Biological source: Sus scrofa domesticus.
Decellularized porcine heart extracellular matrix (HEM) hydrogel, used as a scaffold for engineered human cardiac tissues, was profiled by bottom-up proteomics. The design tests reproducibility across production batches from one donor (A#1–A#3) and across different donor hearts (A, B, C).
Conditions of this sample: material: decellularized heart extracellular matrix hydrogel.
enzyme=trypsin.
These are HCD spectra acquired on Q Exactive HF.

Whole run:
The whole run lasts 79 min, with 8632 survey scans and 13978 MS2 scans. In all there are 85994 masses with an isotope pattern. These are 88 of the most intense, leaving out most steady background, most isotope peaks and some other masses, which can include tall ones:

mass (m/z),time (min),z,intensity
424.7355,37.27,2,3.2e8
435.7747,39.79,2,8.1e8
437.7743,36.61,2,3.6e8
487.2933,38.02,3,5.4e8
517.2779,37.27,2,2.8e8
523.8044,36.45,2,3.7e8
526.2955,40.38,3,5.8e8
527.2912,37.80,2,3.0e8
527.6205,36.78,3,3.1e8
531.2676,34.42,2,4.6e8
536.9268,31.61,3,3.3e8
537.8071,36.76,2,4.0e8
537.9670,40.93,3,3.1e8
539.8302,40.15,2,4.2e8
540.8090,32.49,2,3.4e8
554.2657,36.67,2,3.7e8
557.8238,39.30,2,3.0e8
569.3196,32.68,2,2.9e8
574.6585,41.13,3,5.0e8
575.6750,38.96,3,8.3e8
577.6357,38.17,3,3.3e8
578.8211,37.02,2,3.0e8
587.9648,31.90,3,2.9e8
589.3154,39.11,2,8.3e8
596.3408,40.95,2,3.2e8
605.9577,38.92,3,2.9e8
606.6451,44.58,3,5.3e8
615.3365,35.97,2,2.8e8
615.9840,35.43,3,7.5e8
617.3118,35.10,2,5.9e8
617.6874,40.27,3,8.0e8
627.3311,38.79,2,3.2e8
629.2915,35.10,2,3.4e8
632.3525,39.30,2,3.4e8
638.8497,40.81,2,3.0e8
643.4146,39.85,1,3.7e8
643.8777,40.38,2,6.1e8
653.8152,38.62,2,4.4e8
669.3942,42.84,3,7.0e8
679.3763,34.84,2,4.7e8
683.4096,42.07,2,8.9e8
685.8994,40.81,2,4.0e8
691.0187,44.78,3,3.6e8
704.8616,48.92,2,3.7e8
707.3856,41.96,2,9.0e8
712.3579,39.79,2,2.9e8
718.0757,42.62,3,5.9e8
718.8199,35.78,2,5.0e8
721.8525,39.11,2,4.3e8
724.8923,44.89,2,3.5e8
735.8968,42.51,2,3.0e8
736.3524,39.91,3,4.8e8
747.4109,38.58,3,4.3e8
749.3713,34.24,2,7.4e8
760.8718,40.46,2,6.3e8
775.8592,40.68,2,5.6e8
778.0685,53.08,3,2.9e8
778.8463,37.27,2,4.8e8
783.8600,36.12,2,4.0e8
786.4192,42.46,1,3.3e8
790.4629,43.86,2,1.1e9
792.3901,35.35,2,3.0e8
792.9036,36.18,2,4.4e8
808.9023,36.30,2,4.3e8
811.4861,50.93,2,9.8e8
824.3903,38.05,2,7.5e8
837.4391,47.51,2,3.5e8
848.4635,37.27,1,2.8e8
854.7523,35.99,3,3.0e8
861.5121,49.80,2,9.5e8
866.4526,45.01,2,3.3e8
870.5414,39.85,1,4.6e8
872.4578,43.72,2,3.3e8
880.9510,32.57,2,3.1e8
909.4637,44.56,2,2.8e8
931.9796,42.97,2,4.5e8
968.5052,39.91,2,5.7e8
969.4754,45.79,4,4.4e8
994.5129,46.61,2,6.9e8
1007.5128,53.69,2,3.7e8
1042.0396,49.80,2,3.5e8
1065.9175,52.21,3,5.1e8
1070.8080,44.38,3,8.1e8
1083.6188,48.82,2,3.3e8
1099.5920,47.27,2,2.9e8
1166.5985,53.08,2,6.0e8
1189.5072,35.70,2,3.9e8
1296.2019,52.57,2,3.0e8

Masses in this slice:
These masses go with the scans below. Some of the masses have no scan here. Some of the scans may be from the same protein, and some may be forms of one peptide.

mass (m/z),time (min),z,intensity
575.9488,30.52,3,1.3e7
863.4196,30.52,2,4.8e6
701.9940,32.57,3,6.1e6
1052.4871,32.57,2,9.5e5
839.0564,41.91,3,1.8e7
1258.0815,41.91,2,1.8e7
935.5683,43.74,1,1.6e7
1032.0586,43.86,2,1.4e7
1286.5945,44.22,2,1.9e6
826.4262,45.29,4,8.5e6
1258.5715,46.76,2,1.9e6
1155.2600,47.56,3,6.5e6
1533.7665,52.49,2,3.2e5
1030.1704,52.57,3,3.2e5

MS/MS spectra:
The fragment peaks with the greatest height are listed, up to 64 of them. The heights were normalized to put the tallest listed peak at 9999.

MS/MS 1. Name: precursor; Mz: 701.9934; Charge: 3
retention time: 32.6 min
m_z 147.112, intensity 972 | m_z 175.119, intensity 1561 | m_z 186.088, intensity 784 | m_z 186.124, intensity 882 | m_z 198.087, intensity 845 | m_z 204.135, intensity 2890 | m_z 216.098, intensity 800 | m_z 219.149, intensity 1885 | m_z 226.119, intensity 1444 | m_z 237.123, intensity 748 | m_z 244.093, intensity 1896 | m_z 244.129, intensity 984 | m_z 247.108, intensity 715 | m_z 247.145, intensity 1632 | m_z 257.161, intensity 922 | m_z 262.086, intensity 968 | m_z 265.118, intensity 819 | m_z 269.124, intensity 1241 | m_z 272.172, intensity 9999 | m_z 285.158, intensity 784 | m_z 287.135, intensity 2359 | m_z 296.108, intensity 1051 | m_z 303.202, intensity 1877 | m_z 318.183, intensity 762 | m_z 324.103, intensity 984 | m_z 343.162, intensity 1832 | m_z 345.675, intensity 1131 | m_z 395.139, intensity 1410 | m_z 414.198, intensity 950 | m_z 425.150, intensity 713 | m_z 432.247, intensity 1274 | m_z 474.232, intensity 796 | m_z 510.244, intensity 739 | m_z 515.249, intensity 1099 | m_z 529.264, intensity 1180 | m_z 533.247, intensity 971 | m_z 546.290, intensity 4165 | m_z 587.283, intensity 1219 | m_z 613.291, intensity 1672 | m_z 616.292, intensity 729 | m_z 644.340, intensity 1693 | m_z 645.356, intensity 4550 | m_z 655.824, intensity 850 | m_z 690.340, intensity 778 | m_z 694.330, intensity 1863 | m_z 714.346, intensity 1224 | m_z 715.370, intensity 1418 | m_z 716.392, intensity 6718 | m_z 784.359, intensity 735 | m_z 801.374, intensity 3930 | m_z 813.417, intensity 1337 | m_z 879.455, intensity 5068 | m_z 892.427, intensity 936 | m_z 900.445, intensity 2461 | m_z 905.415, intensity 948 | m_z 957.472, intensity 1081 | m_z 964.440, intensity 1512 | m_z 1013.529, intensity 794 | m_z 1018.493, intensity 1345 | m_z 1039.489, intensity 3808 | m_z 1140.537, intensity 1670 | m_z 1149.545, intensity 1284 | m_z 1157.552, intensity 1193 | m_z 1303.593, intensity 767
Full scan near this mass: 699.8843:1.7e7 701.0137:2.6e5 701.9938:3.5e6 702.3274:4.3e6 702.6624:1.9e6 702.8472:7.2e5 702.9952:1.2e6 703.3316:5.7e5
Ion assignments: {"147.112": "y1", "186.088": "int. GQ", "186.124": "y2-H2O", "204.135": "y2", "216.098": "int. NE-CO", "237.123": "int. YT-CO", "244.093": "int. NE", "244.129": "int. DK", "247.108": "int. YT-H2O", "262.086": "int. TC(+57.02)", "265.118": "int. YT", "269.124": "int. TGQ-H2O", "285.158": "int. AVN", "287.135": "int. TGQ", "296.108": "int. C(+57.02)Y-CO", "303.202": "y3", "324.103": "int. C(+57.02)Y", "343.162": "int. VNE", "395.139": "int. C(+57.02)YA", "414.198": "int. AVNE", "425.150": "int. YTC(+57.02)", "432.247": "y4", "515.249": "b5", "529.264": "y5-NH3", "533.247": "b10²⁺", "546.290": "y5", "616.292": "b6", "645.356": "y6", "716.392": "y7", "784.359": "b8-NH3", "801.374": "b8", "879.455": "y8", "964.440": "b9", "1039.489": "y9", "1140.537": "y10", "1303.593": "y11"}
Proposed peptides:
#1 VDKGDTGQYTC(+57.02)YAVNEVGK, secure, 99%
Protein: Titin (A0A480SN35)
Apparently also in the isolation window: VFAENQAGLSDPR [z=2] - y1 175.119, b2 247.145, y2 272.172, b3 318.183, y4 474.232, y6 644.340, y7 715.370, y9 957.472, y11 1157.552

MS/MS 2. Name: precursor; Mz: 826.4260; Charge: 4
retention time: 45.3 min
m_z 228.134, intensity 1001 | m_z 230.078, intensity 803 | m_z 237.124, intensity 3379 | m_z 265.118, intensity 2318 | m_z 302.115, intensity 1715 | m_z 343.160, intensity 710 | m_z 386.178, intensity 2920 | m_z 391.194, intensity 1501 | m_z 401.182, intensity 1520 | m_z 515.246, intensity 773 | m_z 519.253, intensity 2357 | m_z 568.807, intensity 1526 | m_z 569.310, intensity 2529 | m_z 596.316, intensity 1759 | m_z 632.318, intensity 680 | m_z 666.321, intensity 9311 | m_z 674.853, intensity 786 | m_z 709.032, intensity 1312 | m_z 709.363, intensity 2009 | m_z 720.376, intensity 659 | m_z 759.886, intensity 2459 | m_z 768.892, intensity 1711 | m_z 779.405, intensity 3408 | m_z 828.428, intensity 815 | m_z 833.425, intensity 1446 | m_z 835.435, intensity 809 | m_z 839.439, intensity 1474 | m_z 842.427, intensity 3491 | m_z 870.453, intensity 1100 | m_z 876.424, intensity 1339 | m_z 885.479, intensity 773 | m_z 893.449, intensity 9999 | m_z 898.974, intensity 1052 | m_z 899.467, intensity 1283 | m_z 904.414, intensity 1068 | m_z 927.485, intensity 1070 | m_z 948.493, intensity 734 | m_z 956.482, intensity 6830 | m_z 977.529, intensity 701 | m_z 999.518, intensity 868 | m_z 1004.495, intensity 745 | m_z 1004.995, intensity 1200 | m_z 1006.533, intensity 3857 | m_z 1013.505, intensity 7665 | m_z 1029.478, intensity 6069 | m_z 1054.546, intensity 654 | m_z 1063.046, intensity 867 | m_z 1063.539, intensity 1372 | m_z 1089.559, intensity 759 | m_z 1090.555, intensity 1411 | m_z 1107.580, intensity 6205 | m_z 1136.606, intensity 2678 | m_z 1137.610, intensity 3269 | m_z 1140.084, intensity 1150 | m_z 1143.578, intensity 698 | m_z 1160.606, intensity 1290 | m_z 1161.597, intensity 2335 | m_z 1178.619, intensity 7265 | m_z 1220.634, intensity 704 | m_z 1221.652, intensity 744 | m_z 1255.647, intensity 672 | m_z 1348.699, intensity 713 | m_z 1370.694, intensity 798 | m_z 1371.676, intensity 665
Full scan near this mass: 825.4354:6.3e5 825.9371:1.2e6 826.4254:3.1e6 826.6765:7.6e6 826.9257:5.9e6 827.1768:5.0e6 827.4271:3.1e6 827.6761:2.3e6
Ion assignments: {"228.134": "int. NI", "230.078": "b2", "343.160": "int. LDN", "386.178": "b3", "391.194": "y3", "519.253": "y4", "596.316": "b5", "666.321": "y5", "674.853": "b12²⁺", "709.032": "b19³⁺", "709.363": "b19³⁺ M+1", "759.886": "b14-H2O²⁺", "768.892": "b14²⁺", "779.405": "y6", "833.425": "b15-H2O²⁺", "839.439": "b7", "842.427": "b15²⁺", "876.424": "y7-NH3", "893.449": "y7", "898.974": "b16²⁺", "956.482": "b17²⁺", "1004.495": "b18-H2O²⁺", "1004.995": "b18-NH3²⁺", "1006.533": "y8", "1013.505": "b18²⁺", "1063.046": "b19²⁺", "1063.539": "b19²⁺ M+1", "1090.555": "y9-NH3", "1107.580": "y9", "1140.084": "b21-H2O²⁺", "1160.606": "y10-H2O", "1161.597": "y10-NH3", "1178.619": "y10", "1220.634": "b11", "1348.699": "b12"}
Proposed peptides:
#1 (+57.02)-DGRPLKDGPNIQTSFLDNVATLNIFQTDR, uncertain, 60%
#2 D(+57.02)GRPLKDGPNIQTSFLDNVATLNIFQTDR, outside chance, 5%
#3 another sequence or form, outside chance, 35%
Localization is not certain.
Protein: Titin (A0A480SN35), if the peptide is right

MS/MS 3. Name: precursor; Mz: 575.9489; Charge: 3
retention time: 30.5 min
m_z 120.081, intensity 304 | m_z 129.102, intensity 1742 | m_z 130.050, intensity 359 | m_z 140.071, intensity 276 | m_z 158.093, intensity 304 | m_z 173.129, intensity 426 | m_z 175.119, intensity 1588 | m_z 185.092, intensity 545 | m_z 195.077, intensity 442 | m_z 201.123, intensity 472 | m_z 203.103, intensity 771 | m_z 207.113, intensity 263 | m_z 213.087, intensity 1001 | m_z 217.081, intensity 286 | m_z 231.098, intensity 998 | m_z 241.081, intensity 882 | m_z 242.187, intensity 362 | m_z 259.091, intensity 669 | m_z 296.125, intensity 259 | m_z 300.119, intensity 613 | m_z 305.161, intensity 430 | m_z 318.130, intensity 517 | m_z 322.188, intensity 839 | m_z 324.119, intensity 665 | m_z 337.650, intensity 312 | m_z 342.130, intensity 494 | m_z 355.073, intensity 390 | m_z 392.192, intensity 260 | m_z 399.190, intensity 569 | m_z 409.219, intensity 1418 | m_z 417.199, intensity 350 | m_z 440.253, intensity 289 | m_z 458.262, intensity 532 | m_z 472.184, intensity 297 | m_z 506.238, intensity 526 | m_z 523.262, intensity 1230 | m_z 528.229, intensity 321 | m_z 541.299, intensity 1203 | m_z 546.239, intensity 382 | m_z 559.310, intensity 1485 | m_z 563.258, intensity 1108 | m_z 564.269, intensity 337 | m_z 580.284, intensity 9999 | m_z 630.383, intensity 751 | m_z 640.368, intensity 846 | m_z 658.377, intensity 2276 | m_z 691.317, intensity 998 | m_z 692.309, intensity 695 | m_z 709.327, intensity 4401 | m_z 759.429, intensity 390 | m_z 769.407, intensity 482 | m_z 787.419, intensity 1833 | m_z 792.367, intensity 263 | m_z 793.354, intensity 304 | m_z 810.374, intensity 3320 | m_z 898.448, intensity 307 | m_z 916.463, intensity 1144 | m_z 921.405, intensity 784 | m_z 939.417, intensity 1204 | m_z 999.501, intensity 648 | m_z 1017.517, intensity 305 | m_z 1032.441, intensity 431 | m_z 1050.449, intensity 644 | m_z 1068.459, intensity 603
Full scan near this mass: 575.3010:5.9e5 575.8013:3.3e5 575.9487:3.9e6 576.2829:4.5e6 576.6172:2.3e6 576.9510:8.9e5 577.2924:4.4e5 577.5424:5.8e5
Ion assignments: {"120.081": "immonium F", "158.093": "y1-NH3", "173.129": "int. LS-CO", "175.119": "y1", "201.123": "int. LS", "203.103": "int. ET-CO", "213.087": "int. ET-H2O", "217.081": "int. SE", "231.098": "int. ET", "241.081": "int. EE-H2O", "242.187": "b2", "259.091": "int. EE", "300.119": "int. SET-H2O", "305.161": "y2-NH3", "318.130": "int. SET", "322.188": "y2", "392.192": "y3-NH3", "409.219": "y3", "417.199": "int. SETV", "440.253": "b4-H2O", "458.262": "b4", "506.238": "y4-NH3", "523.262": "y4", "541.299": "b5-H2O", "559.310": "b5", "563.258": "y5-NH3", "580.284": "y5", "630.383": "a6", "640.368": "b6-H2O", "658.377": "b6", "691.317": "y6-H2O", "709.327": "y6", "759.429": "a7", "769.407": "b7-H2O", "787.419": "b7", "792.367": "y7-H2O", "793.354": "y7-NH3", "810.374": "y7", "898.448": "b8-H2O", "916.463": "b8", "921.405": "y8-H2O", "939.417": "y8", "999.501": "b9-H2O", "1017.517": "b9", "1050.449": "y9-H2O", "1068.459": "y9"}
Proposed peptides:
#1 KLSETVEETEGNSFR, secure, 99%
Protein: Titin (A0A480SN35)

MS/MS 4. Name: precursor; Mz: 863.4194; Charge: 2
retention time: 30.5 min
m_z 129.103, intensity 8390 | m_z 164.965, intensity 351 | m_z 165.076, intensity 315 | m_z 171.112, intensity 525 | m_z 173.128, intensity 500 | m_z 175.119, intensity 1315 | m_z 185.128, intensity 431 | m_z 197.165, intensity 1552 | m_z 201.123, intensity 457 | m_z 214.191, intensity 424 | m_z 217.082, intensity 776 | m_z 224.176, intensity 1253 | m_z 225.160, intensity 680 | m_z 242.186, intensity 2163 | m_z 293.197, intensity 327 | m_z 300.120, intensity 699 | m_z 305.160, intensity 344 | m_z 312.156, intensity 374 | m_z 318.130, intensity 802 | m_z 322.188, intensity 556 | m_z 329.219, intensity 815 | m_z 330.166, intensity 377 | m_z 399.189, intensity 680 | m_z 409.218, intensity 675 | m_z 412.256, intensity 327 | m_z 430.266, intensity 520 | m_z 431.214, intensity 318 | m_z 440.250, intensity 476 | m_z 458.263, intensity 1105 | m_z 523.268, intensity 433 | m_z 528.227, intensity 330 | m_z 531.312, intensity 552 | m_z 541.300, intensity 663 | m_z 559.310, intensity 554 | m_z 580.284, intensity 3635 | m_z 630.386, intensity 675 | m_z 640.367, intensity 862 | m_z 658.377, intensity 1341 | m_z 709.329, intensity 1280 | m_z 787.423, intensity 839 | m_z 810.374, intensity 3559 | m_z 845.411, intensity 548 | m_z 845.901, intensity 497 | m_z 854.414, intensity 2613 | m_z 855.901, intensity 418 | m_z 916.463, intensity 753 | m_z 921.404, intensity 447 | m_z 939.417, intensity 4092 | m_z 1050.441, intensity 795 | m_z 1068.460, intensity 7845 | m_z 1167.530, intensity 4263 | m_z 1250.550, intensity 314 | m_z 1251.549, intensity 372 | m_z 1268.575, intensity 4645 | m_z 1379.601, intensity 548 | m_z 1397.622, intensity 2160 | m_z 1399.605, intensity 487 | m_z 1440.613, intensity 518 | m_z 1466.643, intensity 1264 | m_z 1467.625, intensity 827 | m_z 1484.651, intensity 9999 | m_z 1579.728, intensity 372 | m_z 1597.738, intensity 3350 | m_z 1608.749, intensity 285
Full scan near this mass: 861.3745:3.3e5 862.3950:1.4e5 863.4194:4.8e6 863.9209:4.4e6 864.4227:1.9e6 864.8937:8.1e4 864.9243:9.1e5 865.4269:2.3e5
Same neutral mass as scan 3, in a different charge state and at about the same time. Recurring here: scan 3's y2, y3, y4, y5, y6, y7, y8 and y9.
Ion assignments: {"173.128": "int. LS-CO", "175.119": "y1", "201.123": "int. LS", "214.191": "a2", "217.082": "int. SE", "224.176": "b2-H2O", "225.160": "b2-NH3", "242.186": "b2", "300.120": "int. SET-H2O", "305.160": "y2-NH3", "312.156": "int. LSE-H2O", "318.130": "int. SET", "322.188": "y2", "329.219": "b3", "330.166": "int. LSE", "409.218": "y3", "430.266": "a4", "431.214": "int. LSET", "440.250": "b4-H2O", "458.263": "b4", "523.268": "y4", "531.312": "a5", "541.300": "b5-H2O", "559.310": "b5", "580.284": "y5", "630.386": "a6", "640.367": "b6-H2O", "658.377": "b6", "709.329": "y6", "787.423": "b7", "810.374": "y7", "854.414": "prec-H2O²⁺", "916.463": "b8", "921.404": "y8-H2O", "939.417": "y8", "1050.441": "y9-H2O", "1068.460": "y9", "1167.530": "y10", "1251.549": "y11-NH3", "1268.575": "y11", "1379.601": "y12-H2O", "1397.622": "y12", "1466.643": "y13-H2O", "1467.625": "y13-NH3", "1484.651": "y13", "1579.728": "y14-H2O", "1597.738": "y14"}
Proposed peptides:
#1 KLSETVEETEGNSFR, secure, 99%
Protein: Titin (A0A480SN35)

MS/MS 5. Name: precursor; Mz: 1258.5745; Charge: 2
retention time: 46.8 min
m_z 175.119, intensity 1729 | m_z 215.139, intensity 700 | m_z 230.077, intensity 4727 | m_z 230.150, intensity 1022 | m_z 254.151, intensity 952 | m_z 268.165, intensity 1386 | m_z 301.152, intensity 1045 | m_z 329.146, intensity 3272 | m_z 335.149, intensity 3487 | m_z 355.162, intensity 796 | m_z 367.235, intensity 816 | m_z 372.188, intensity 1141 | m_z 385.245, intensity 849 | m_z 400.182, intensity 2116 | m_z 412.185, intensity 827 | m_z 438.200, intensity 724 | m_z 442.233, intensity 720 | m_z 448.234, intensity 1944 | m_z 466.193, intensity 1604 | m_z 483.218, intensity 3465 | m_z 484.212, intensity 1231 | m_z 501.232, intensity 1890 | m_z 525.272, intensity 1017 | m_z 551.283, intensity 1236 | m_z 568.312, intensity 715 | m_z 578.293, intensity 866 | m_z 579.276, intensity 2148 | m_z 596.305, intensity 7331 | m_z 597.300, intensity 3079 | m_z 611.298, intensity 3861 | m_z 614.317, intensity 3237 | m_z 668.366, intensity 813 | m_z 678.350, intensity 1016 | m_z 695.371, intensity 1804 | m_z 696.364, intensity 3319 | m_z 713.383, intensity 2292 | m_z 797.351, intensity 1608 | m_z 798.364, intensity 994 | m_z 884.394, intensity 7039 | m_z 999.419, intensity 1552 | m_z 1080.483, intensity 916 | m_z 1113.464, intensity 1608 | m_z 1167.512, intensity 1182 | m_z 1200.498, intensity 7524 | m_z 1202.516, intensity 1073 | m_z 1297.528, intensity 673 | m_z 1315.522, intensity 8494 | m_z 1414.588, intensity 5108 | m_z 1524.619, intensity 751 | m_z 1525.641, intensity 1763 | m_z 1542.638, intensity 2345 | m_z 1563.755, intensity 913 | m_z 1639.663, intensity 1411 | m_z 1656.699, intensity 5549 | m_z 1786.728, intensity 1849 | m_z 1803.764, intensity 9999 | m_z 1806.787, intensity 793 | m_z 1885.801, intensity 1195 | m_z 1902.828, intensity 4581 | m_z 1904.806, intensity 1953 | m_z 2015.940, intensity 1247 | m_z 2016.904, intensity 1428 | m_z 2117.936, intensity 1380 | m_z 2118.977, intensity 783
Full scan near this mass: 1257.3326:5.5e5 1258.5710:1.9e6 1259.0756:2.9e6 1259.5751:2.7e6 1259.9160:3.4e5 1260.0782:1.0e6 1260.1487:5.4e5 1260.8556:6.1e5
Ion assignments: {"175.119": "y1", "215.139": "int. TL", "230.077": "b2", "301.152": "a3", "329.146": "b3", "335.149": "y2", "372.188": "a4", "385.245": "int. VATL", "400.182": "b4", "448.234": "y3", "483.218": "b5-H2O", "501.232": "b5", "596.305": "b6-H2O", "611.298": "y4", "614.317": "b6", "695.371": "b7-H2O", "696.364": "b7-NH3", "713.383": "b7", "884.394": "y7", "999.419": "y8", "1113.464": "y9", "1200.498": "y10", "1315.522": "y11", "1414.588": "y12", "1542.638": "y13", "1639.663": "y14-NH3", "1656.699": "y14", "1786.728": "y15-NH3", "1803.764": "y15", "1885.801": "y16-NH3", "1902.828": "y16"}
Proposed peptides:
#1 NN(+0.98)VATLVFNQVDSNDSGEYIC(+57.02)R, uncertain, 50%
#2 N(+0.98)NVATLVFNQVDSNDSGEYIC(+57.02)R, uncertain, 50%
Localization is not certain.
Protein: Titin (A0A480SN35)

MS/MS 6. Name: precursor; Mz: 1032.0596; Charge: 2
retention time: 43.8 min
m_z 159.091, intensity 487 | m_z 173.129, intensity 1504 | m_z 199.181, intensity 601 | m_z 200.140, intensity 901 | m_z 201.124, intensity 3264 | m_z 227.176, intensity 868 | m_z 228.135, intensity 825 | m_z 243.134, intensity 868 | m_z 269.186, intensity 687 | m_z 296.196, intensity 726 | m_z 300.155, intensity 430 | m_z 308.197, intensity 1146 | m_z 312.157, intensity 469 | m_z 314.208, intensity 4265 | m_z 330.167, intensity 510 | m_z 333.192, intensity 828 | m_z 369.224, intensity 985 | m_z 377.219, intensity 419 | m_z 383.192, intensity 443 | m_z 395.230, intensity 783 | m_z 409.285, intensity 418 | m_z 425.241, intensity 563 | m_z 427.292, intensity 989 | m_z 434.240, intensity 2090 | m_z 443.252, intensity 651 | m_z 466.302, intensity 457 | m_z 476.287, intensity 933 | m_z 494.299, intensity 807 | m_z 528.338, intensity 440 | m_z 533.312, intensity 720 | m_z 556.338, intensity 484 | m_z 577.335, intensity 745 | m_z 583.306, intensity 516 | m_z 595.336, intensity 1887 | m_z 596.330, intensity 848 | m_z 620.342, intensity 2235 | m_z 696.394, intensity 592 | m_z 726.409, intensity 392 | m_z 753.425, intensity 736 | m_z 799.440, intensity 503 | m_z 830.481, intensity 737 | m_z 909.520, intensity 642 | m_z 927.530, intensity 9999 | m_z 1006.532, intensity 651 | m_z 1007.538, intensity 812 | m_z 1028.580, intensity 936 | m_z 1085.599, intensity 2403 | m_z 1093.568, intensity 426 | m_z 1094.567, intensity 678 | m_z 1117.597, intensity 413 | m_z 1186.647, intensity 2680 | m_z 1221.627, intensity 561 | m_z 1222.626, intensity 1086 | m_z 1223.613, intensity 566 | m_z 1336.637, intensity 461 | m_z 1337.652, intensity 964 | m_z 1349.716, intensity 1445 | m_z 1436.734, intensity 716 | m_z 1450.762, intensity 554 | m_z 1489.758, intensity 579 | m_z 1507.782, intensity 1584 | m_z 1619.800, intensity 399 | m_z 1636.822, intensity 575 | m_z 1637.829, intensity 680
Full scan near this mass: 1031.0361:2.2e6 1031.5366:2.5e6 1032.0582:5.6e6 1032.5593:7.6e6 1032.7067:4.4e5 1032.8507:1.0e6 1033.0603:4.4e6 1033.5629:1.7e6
Ion assignments: {"159.091": "immonium W", "173.129": "a2", "199.181": "int. LI-CO", "201.124": "b2", "227.176": "int. LI", "243.134": "int. LE", "296.196": "b3-H2O", "300.155": "int. LEG", "308.197": "int. PPI", "314.208": "b3", "333.192": "y2", "395.230": "int. PPIS", "409.285": "b4-H2O", "427.292": "b4", "434.240": "y3", "494.299": "int. PPISV", "528.338": "a5", "533.312": "y4", "556.338": "b5", "620.342": "y5", "696.394": "b7-H2O", "830.481": "y7", "909.520": "y8-H2O", "927.530": "y8", "1028.580": "y9", "1085.599": "y10", "1186.647": "y11", "1349.716": "y12", "1450.762": "y13", "1489.758": "y14-H2O", "1507.782": "y14", "1619.800": "y15-NH3", "1636.822": "y15", "1637.829": "y15 M+1"}
Proposed peptides:
#1 SLILEGTYTGTPPISVTWK, secure, 99%
Protein: Titin (A0A480SN35)

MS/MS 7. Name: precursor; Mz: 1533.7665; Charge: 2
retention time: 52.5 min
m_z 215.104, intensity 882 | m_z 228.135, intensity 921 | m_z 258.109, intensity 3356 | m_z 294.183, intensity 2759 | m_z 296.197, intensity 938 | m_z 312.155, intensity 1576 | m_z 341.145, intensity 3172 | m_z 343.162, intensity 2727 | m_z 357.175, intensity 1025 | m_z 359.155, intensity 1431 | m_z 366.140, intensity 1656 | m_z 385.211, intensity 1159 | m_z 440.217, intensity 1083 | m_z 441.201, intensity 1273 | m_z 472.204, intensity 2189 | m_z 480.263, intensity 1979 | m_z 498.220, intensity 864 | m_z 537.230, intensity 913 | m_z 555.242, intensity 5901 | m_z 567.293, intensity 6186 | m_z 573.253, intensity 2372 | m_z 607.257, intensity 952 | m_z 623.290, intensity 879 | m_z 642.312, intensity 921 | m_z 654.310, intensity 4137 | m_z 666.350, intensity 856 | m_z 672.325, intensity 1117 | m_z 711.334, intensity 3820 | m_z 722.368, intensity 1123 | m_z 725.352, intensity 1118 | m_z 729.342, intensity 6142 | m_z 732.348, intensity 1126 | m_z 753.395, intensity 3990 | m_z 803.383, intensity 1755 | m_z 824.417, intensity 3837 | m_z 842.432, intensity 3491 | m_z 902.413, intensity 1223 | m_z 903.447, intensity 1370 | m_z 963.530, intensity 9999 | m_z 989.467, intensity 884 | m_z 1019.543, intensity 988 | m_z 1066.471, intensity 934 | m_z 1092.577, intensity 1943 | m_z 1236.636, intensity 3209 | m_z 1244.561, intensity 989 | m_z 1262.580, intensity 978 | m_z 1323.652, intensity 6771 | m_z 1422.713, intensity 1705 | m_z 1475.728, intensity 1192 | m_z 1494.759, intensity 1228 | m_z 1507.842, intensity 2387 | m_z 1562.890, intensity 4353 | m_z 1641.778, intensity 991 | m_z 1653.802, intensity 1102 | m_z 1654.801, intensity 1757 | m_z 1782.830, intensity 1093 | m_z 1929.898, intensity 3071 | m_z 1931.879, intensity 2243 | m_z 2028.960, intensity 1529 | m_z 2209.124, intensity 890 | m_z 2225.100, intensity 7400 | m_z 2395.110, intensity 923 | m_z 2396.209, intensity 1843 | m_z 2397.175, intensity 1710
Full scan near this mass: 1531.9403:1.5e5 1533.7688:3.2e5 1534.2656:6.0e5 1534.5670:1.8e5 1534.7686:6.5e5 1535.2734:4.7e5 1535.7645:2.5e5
Ion assignments: {"215.104": "b2", "228.135": "int. VQ", "258.109": "int. QE", "294.183": "y2", "296.197": "int. PVV", "341.145": "int. QET-H2O", "343.162": "b3", "357.175": "int. VQE", "359.155": "int. QET", "472.204": "b4", "480.263": "y3", "555.242": "b5-H2O", "567.293": "y4", "573.253": "b5", "654.310": "b6-H2O", "666.350": "y5", "672.325": "b6", "711.334": "b7-H2O", "729.342": "b7", "753.395": "y6", "824.417": "b8-H2O", "842.432": "b8", "963.530": "y8", "1092.577": "y9", "1236.636": "y11", "1323.652": "y12", "1422.713": "y13", "1475.728": "y14-H2O", "1653.802": "y15", "1654.801": "y15 M+1", "1782.830": "y16", "1929.898": "y17", "2028.960": "y18", "2225.100": "y20"}
Proposed peptides:
#1 DVQETVGLPVVFEC(+57.02)AVSGSEPISVSWFK, secure, 99%
Protein: Titin (A0A480SN35)

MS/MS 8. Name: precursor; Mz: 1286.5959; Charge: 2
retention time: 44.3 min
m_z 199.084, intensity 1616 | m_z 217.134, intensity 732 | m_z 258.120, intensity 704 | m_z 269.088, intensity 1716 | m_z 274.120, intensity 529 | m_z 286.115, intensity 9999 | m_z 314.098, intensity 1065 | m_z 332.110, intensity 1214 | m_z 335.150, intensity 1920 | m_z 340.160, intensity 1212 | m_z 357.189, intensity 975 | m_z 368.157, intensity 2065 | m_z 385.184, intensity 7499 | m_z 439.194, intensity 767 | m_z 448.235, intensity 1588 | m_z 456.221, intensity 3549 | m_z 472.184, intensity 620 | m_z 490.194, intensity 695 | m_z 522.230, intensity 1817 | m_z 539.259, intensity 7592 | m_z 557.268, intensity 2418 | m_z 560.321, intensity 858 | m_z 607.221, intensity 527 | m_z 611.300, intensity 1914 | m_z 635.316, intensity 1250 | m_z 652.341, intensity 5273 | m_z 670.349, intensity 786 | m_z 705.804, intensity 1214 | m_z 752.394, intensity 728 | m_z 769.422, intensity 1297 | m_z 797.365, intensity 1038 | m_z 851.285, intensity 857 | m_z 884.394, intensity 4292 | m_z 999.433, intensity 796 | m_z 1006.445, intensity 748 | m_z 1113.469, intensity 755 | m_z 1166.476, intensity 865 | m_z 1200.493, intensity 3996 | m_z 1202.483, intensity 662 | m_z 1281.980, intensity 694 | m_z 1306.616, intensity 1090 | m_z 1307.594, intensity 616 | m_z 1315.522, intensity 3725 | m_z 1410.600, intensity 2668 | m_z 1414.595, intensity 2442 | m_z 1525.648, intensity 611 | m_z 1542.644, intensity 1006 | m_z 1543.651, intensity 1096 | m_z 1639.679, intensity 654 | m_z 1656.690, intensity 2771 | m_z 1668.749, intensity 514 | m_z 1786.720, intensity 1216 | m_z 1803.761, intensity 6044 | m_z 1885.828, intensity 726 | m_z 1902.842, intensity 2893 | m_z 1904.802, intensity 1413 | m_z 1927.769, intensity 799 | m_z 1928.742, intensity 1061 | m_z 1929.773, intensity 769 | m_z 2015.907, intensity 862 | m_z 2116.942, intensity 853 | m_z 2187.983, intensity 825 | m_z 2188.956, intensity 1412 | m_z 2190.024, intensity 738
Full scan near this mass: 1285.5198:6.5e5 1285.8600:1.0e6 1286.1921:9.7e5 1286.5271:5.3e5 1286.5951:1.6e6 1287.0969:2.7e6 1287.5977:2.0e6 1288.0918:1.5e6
Ion assignments: {"258.120": "a2", "269.088": "b2-NH3", "274.120": "int. IC(+57.02)", "286.115": "b2", "335.150": "y2", "357.189": "a3", "368.157": "b3-NH3", "385.184": "b3", "439.194": "b4-NH3", "448.235": "y3", "456.221": "b4", "539.259": "b5-H2O", "557.268": "b5", "611.300": "y4", "652.341": "b6-H2O", "670.349": "b6", "752.394": "b7-NH3", "769.422": "b7", "797.365": "y6", "884.394": "y7", "999.433": "y8", "1113.469": "y9", "1200.493": "y10", "1315.522": "y11", "1414.595": "y12", "1542.644": "y13", "1543.651": "y13 M+1", "1639.679": "y14-NH3", "1656.690": "y14", "1786.720": "y15-NH3", "1803.761": "y15", "1885.828": "y16-NH3", "1902.842": "y16", "2015.907": "y17", "2116.942": "y18", "2187.983": "y19"}
Proposed peptides:
#1 (+57.02)-NNVATLVFNQVDSNDSGEYIC(+57.02)R, favoured, 70%
#2 another sequence or form, outside chance, 30%
Protein: Titin (A0A480SN35), if the peptide is right

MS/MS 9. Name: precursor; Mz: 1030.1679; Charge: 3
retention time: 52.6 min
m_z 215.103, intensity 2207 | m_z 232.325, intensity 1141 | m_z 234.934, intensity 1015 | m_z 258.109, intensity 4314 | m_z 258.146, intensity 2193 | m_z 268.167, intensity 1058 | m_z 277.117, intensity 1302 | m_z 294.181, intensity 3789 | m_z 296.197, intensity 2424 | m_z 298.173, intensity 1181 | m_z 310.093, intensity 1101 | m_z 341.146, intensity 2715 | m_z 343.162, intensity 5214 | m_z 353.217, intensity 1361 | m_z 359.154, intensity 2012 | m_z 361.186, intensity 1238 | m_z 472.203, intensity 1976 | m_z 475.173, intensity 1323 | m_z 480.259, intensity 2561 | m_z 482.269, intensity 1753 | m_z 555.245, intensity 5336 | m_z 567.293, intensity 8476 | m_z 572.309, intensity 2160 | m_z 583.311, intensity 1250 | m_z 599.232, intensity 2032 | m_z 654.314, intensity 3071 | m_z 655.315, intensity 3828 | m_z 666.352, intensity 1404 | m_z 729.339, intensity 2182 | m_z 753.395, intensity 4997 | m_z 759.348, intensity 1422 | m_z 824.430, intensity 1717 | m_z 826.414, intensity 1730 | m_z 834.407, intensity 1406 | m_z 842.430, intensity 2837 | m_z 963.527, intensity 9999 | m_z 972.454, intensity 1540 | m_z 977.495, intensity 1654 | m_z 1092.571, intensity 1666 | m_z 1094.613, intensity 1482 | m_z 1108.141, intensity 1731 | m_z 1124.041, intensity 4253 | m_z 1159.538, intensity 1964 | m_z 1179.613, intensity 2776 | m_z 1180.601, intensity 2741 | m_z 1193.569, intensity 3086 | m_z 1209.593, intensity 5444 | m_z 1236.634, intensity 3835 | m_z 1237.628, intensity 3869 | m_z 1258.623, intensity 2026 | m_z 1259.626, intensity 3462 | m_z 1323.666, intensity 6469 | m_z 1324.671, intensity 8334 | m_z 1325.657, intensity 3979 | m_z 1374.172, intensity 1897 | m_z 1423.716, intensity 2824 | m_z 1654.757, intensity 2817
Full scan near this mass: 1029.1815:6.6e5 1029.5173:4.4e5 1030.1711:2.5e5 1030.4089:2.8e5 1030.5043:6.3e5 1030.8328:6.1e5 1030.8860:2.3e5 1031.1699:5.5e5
Against scan 7, the neutral mass is about 21.96 Da heavier. Shared peaks include that scan's y3, y4, y5, y6, y8, y9, y11 and y12.
Ion assignments: {"215.103": "b2", "258.109": "int. QE", "258.146": "int. TVG", "268.167": "int. GLP", "294.181": "y2", "296.197": "int. PVV", "341.146": "int. QET-H2O", "343.162": "b3", "359.154": "int. QET", "472.203": "b4", "480.259": "y3", "482.269": "y8²⁺", "555.245": "b5-H2O", "567.293": "y4", "654.314": "b6-H2O", "666.352": "y5", "729.339": "b7", "753.395": "y6", "824.430": "b8-H2O", "842.430": "b8", "963.527": "y8", "1092.571": "y9", "1124.041": "y20²⁺", "1179.613": "y10", "1180.601": "y21²⁺", "1236.634": "y11", "1237.628": "y11 M+1", "1258.623": "y23²⁺", "1323.666": "y12", "1324.671": "y12 M+1"}
Proposed peptides:
#1 DVQETVGLPVVFEC(+57.02)AVSGSEPISVSWFK with a sodium ion in place of a proton (+21.982 Da) (unlocalised), probable, 90%
Protein: Titin (A0A480SN35)

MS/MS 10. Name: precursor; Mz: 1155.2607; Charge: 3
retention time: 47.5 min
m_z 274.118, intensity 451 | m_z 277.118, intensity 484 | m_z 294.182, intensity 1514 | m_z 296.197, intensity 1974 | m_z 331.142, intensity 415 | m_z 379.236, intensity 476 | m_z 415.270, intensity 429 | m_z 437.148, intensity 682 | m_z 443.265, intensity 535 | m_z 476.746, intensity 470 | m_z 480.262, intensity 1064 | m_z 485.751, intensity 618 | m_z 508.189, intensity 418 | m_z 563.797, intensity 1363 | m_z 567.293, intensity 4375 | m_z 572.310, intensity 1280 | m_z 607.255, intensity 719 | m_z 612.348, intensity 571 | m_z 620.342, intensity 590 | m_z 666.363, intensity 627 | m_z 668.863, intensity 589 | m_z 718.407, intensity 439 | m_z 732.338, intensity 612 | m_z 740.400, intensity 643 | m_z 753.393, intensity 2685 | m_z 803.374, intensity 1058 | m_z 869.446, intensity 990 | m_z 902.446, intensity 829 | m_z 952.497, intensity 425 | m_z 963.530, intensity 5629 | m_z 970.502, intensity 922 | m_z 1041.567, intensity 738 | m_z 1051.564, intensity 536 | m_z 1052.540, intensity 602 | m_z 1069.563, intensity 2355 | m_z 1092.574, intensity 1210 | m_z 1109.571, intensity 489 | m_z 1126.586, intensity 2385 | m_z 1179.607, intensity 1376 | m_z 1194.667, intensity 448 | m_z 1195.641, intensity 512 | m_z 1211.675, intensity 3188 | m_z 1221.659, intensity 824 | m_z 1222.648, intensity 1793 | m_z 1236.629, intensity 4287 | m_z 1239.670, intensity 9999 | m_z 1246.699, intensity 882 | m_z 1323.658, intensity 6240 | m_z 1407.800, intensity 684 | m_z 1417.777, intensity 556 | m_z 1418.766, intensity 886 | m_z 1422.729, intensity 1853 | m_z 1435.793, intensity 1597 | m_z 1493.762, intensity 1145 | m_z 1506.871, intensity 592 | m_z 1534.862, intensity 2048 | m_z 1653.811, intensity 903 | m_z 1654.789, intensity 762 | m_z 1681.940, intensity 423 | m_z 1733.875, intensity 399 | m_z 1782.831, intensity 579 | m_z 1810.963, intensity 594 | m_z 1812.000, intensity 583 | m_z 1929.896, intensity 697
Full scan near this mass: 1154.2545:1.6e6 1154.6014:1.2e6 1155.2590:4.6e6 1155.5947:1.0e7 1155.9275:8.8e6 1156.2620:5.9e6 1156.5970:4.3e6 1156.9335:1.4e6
Relative to scan 7, this peptide measures about 397.24 Da heavier. The peaks in common include scan 7's y8, y9, y11, y12, y13, y15, y16 and y17. Moved by the same mass: scan 7's b2 to 612.348 (b5 here), b3 to 740.400 (b6 here), b4 to 869.446 (b7 here), b5 to 970.502 (b8 here), b6 to 1069.563 (b9 here).
Ion assignments: {"274.118": "int. SW", "277.118": "int. FE", "294.182": "y2", "296.197": "int. PVV", "331.142": "int. C(+57.02)AV", "437.148": "int. FEC(+57.02)", "443.265": "int. PVVF", "476.746": "b8-H2O²⁺", "480.262": "y3", "485.751": "b8²⁺", "508.189": "int. FEC(+57.02)A", "563.797": "b10²⁺", "567.293": "y4", "572.310": "int. PVVFE", "612.348": "b5", "620.342": "b11²⁺", "666.363": "y5", "668.863": "b12²⁺", "732.338": "int. PVVFEC(+57.02)", "740.400": "b6", "753.393": "y6", "869.446": "b7", "963.530": "y8", "970.502": "b8", "1041.567": "a9", "1051.564": "b9-H2O", "1052.540": "b9-NH3", "1069.563": "b9", "1092.574": "y9", "1126.586": "b10", "1179.607": "y10", "1211.675": "a11", "1221.659": "b11-H2O", "1222.648": "b11-NH3", "1236.629": "y11", "1239.670": "b11", "1323.658": "y12", "1407.800": "a13", "1417.777": "b13-H2O", "1418.766": "b13-NH3", "1422.729": "y13", "1435.793": "b13", "1493.762": "y14", "1506.871": "a14", "1534.862": "b14", "1653.811": "y15", "1681.940": "b15", "1782.831": "y16", "1810.963": "b16", "1929.896": "y17"}
Proposed peptides:
#1 QLRDVQETVGLPVVFEC(+57.02)AVSGSEPISVSWFK, secure, 99%
Protein: Titin (A0A480SN35)

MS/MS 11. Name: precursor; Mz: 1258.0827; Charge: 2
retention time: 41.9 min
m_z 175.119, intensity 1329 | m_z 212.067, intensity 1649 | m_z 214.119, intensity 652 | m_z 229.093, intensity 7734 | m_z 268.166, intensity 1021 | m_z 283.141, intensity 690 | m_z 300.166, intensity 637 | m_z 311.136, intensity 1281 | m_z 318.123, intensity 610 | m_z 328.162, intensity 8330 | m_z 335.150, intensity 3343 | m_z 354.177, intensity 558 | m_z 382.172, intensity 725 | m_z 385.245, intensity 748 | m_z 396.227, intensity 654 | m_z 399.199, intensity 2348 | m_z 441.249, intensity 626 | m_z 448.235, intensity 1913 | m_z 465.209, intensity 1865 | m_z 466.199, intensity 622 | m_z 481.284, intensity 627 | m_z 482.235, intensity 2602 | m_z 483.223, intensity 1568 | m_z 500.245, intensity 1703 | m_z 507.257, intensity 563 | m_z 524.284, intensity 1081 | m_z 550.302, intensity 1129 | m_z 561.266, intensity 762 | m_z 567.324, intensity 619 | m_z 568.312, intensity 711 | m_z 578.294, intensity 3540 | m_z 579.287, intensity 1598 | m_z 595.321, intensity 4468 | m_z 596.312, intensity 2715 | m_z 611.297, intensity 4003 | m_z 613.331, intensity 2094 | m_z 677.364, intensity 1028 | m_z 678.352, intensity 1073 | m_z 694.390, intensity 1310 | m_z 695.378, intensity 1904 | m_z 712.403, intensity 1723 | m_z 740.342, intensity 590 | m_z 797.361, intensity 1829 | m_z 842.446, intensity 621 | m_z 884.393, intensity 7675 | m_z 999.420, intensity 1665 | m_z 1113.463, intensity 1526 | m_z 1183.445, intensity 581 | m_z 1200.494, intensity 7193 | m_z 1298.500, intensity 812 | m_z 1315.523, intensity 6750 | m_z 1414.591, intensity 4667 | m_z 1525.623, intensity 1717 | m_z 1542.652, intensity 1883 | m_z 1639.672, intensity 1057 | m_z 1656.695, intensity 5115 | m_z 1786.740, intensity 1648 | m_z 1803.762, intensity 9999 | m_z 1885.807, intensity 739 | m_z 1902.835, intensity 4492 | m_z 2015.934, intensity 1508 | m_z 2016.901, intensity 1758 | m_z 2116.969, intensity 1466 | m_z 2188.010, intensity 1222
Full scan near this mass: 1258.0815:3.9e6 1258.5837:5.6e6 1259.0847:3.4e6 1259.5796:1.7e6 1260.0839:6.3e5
Ion assignments: {"175.119": "y1", "212.067": "b2-NH3", "214.119": "int. NV", "229.093": "b2", "300.166": "a3", "311.136": "b3-NH3", "318.123": "y2-NH3", "328.162": "b3", "335.150": "y2", "382.172": "b4-NH3", "385.245": "int. VATL", "399.199": "b4", "448.235": "y3", "482.235": "b5-H2O", "483.223": "b5-NH3", "500.245": "b5", "595.321": "b6-H2O", "611.297": "y4", "613.331": "b6", "694.390": "b7-H2O", "695.378": "b7-NH3", "712.403": "b7", "740.342": "y5", "797.361": "y6", "842.446": "b8-NH3", "884.393": "y7", "999.420": "y8", "1113.463": "y9", "1200.494": "y10", "1298.500": "y11-NH3", "1315.523": "y11", "1414.591": "y12", "1525.623": "y13-NH3", "1542.652": "y13", "1639.672": "y14-NH3", "1656.695": "y14", "1786.740": "y15-NH3", "1803.762": "y15", "1885.807": "y16-NH3", "1902.835": "y16", "2116.969": "y18", "2188.010": "y19"}
Proposed peptides:
#1 NNVATLVFNQVDSNDSGEYIC(+57.02)R, secure, 99%
Protein: Titin (A0A480SN35)

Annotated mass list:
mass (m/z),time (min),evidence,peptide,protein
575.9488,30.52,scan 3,KLSETVEETEGNSFR,Titin (A0A480SN35)
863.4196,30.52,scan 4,KLSETVEETEGNSFR,Titin (A0A480SN35)
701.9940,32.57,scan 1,VDKGDTGQYTC(+57.02)YAVNEVGK,Titin (A0A480SN35)
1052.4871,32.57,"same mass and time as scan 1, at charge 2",VDKGDTGQYTC(+57.02)YAVNEVGK,Titin (A0A480SN35)
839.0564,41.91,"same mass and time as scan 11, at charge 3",NNVATLVFNQVDSNDSGEYIC(+57.02)R,Titin (A0A480SN35)
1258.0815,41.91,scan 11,NNVATLVFNQVDSNDSGEYIC(+57.02)R,Titin (A0A480SN35)
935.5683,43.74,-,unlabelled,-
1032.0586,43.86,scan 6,SLILEGTYTGTPPISVTWK,Titin (A0A480SN35)
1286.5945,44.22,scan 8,(+57.02)-NNVATLVFNQVDSNDSGEYIC(+57.02)R (uncertain),"Titin (A0A480SN35), if the peptide is right"
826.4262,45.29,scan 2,(+57.02)-DGRPLKDGPNIQTSFLDNVATLNIFQTDR (uncertain),"Titin (A0A480SN35), if the peptide is right"
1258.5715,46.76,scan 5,NN(+0.98)VATLVFNQVDSNDSGEYIC(+57.02)R (site uncertain),Titin (A0A480SN35)
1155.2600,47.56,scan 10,QLRDVQETVGLPVVFEC(+57.02)AVSGSEPISVSWFK,Titin (A0A480SN35)
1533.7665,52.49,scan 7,DVQETVGLPVVFEC(+57.02)AVSGSEPISVSWFK,Titin (A0A480SN35)
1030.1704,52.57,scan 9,DVQETVGLPVVFEC(+57.02)AVSGSEPISVSWFK with a sodium ion in place of a proton (+21.982 Da); the site is not settled,Titin (A0A480SN35)

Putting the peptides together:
- Scans 1, 3, 4, 5, 6, 7, 9, 10 and 11: 6 peptides of Titin (A0A480SN35). These scans cover residues 3351-3369, 3480-3501, 3529-3559, 3682-3700 and 3721-3735 of its 28113 residues. Scans 2 and 8 may belong here too.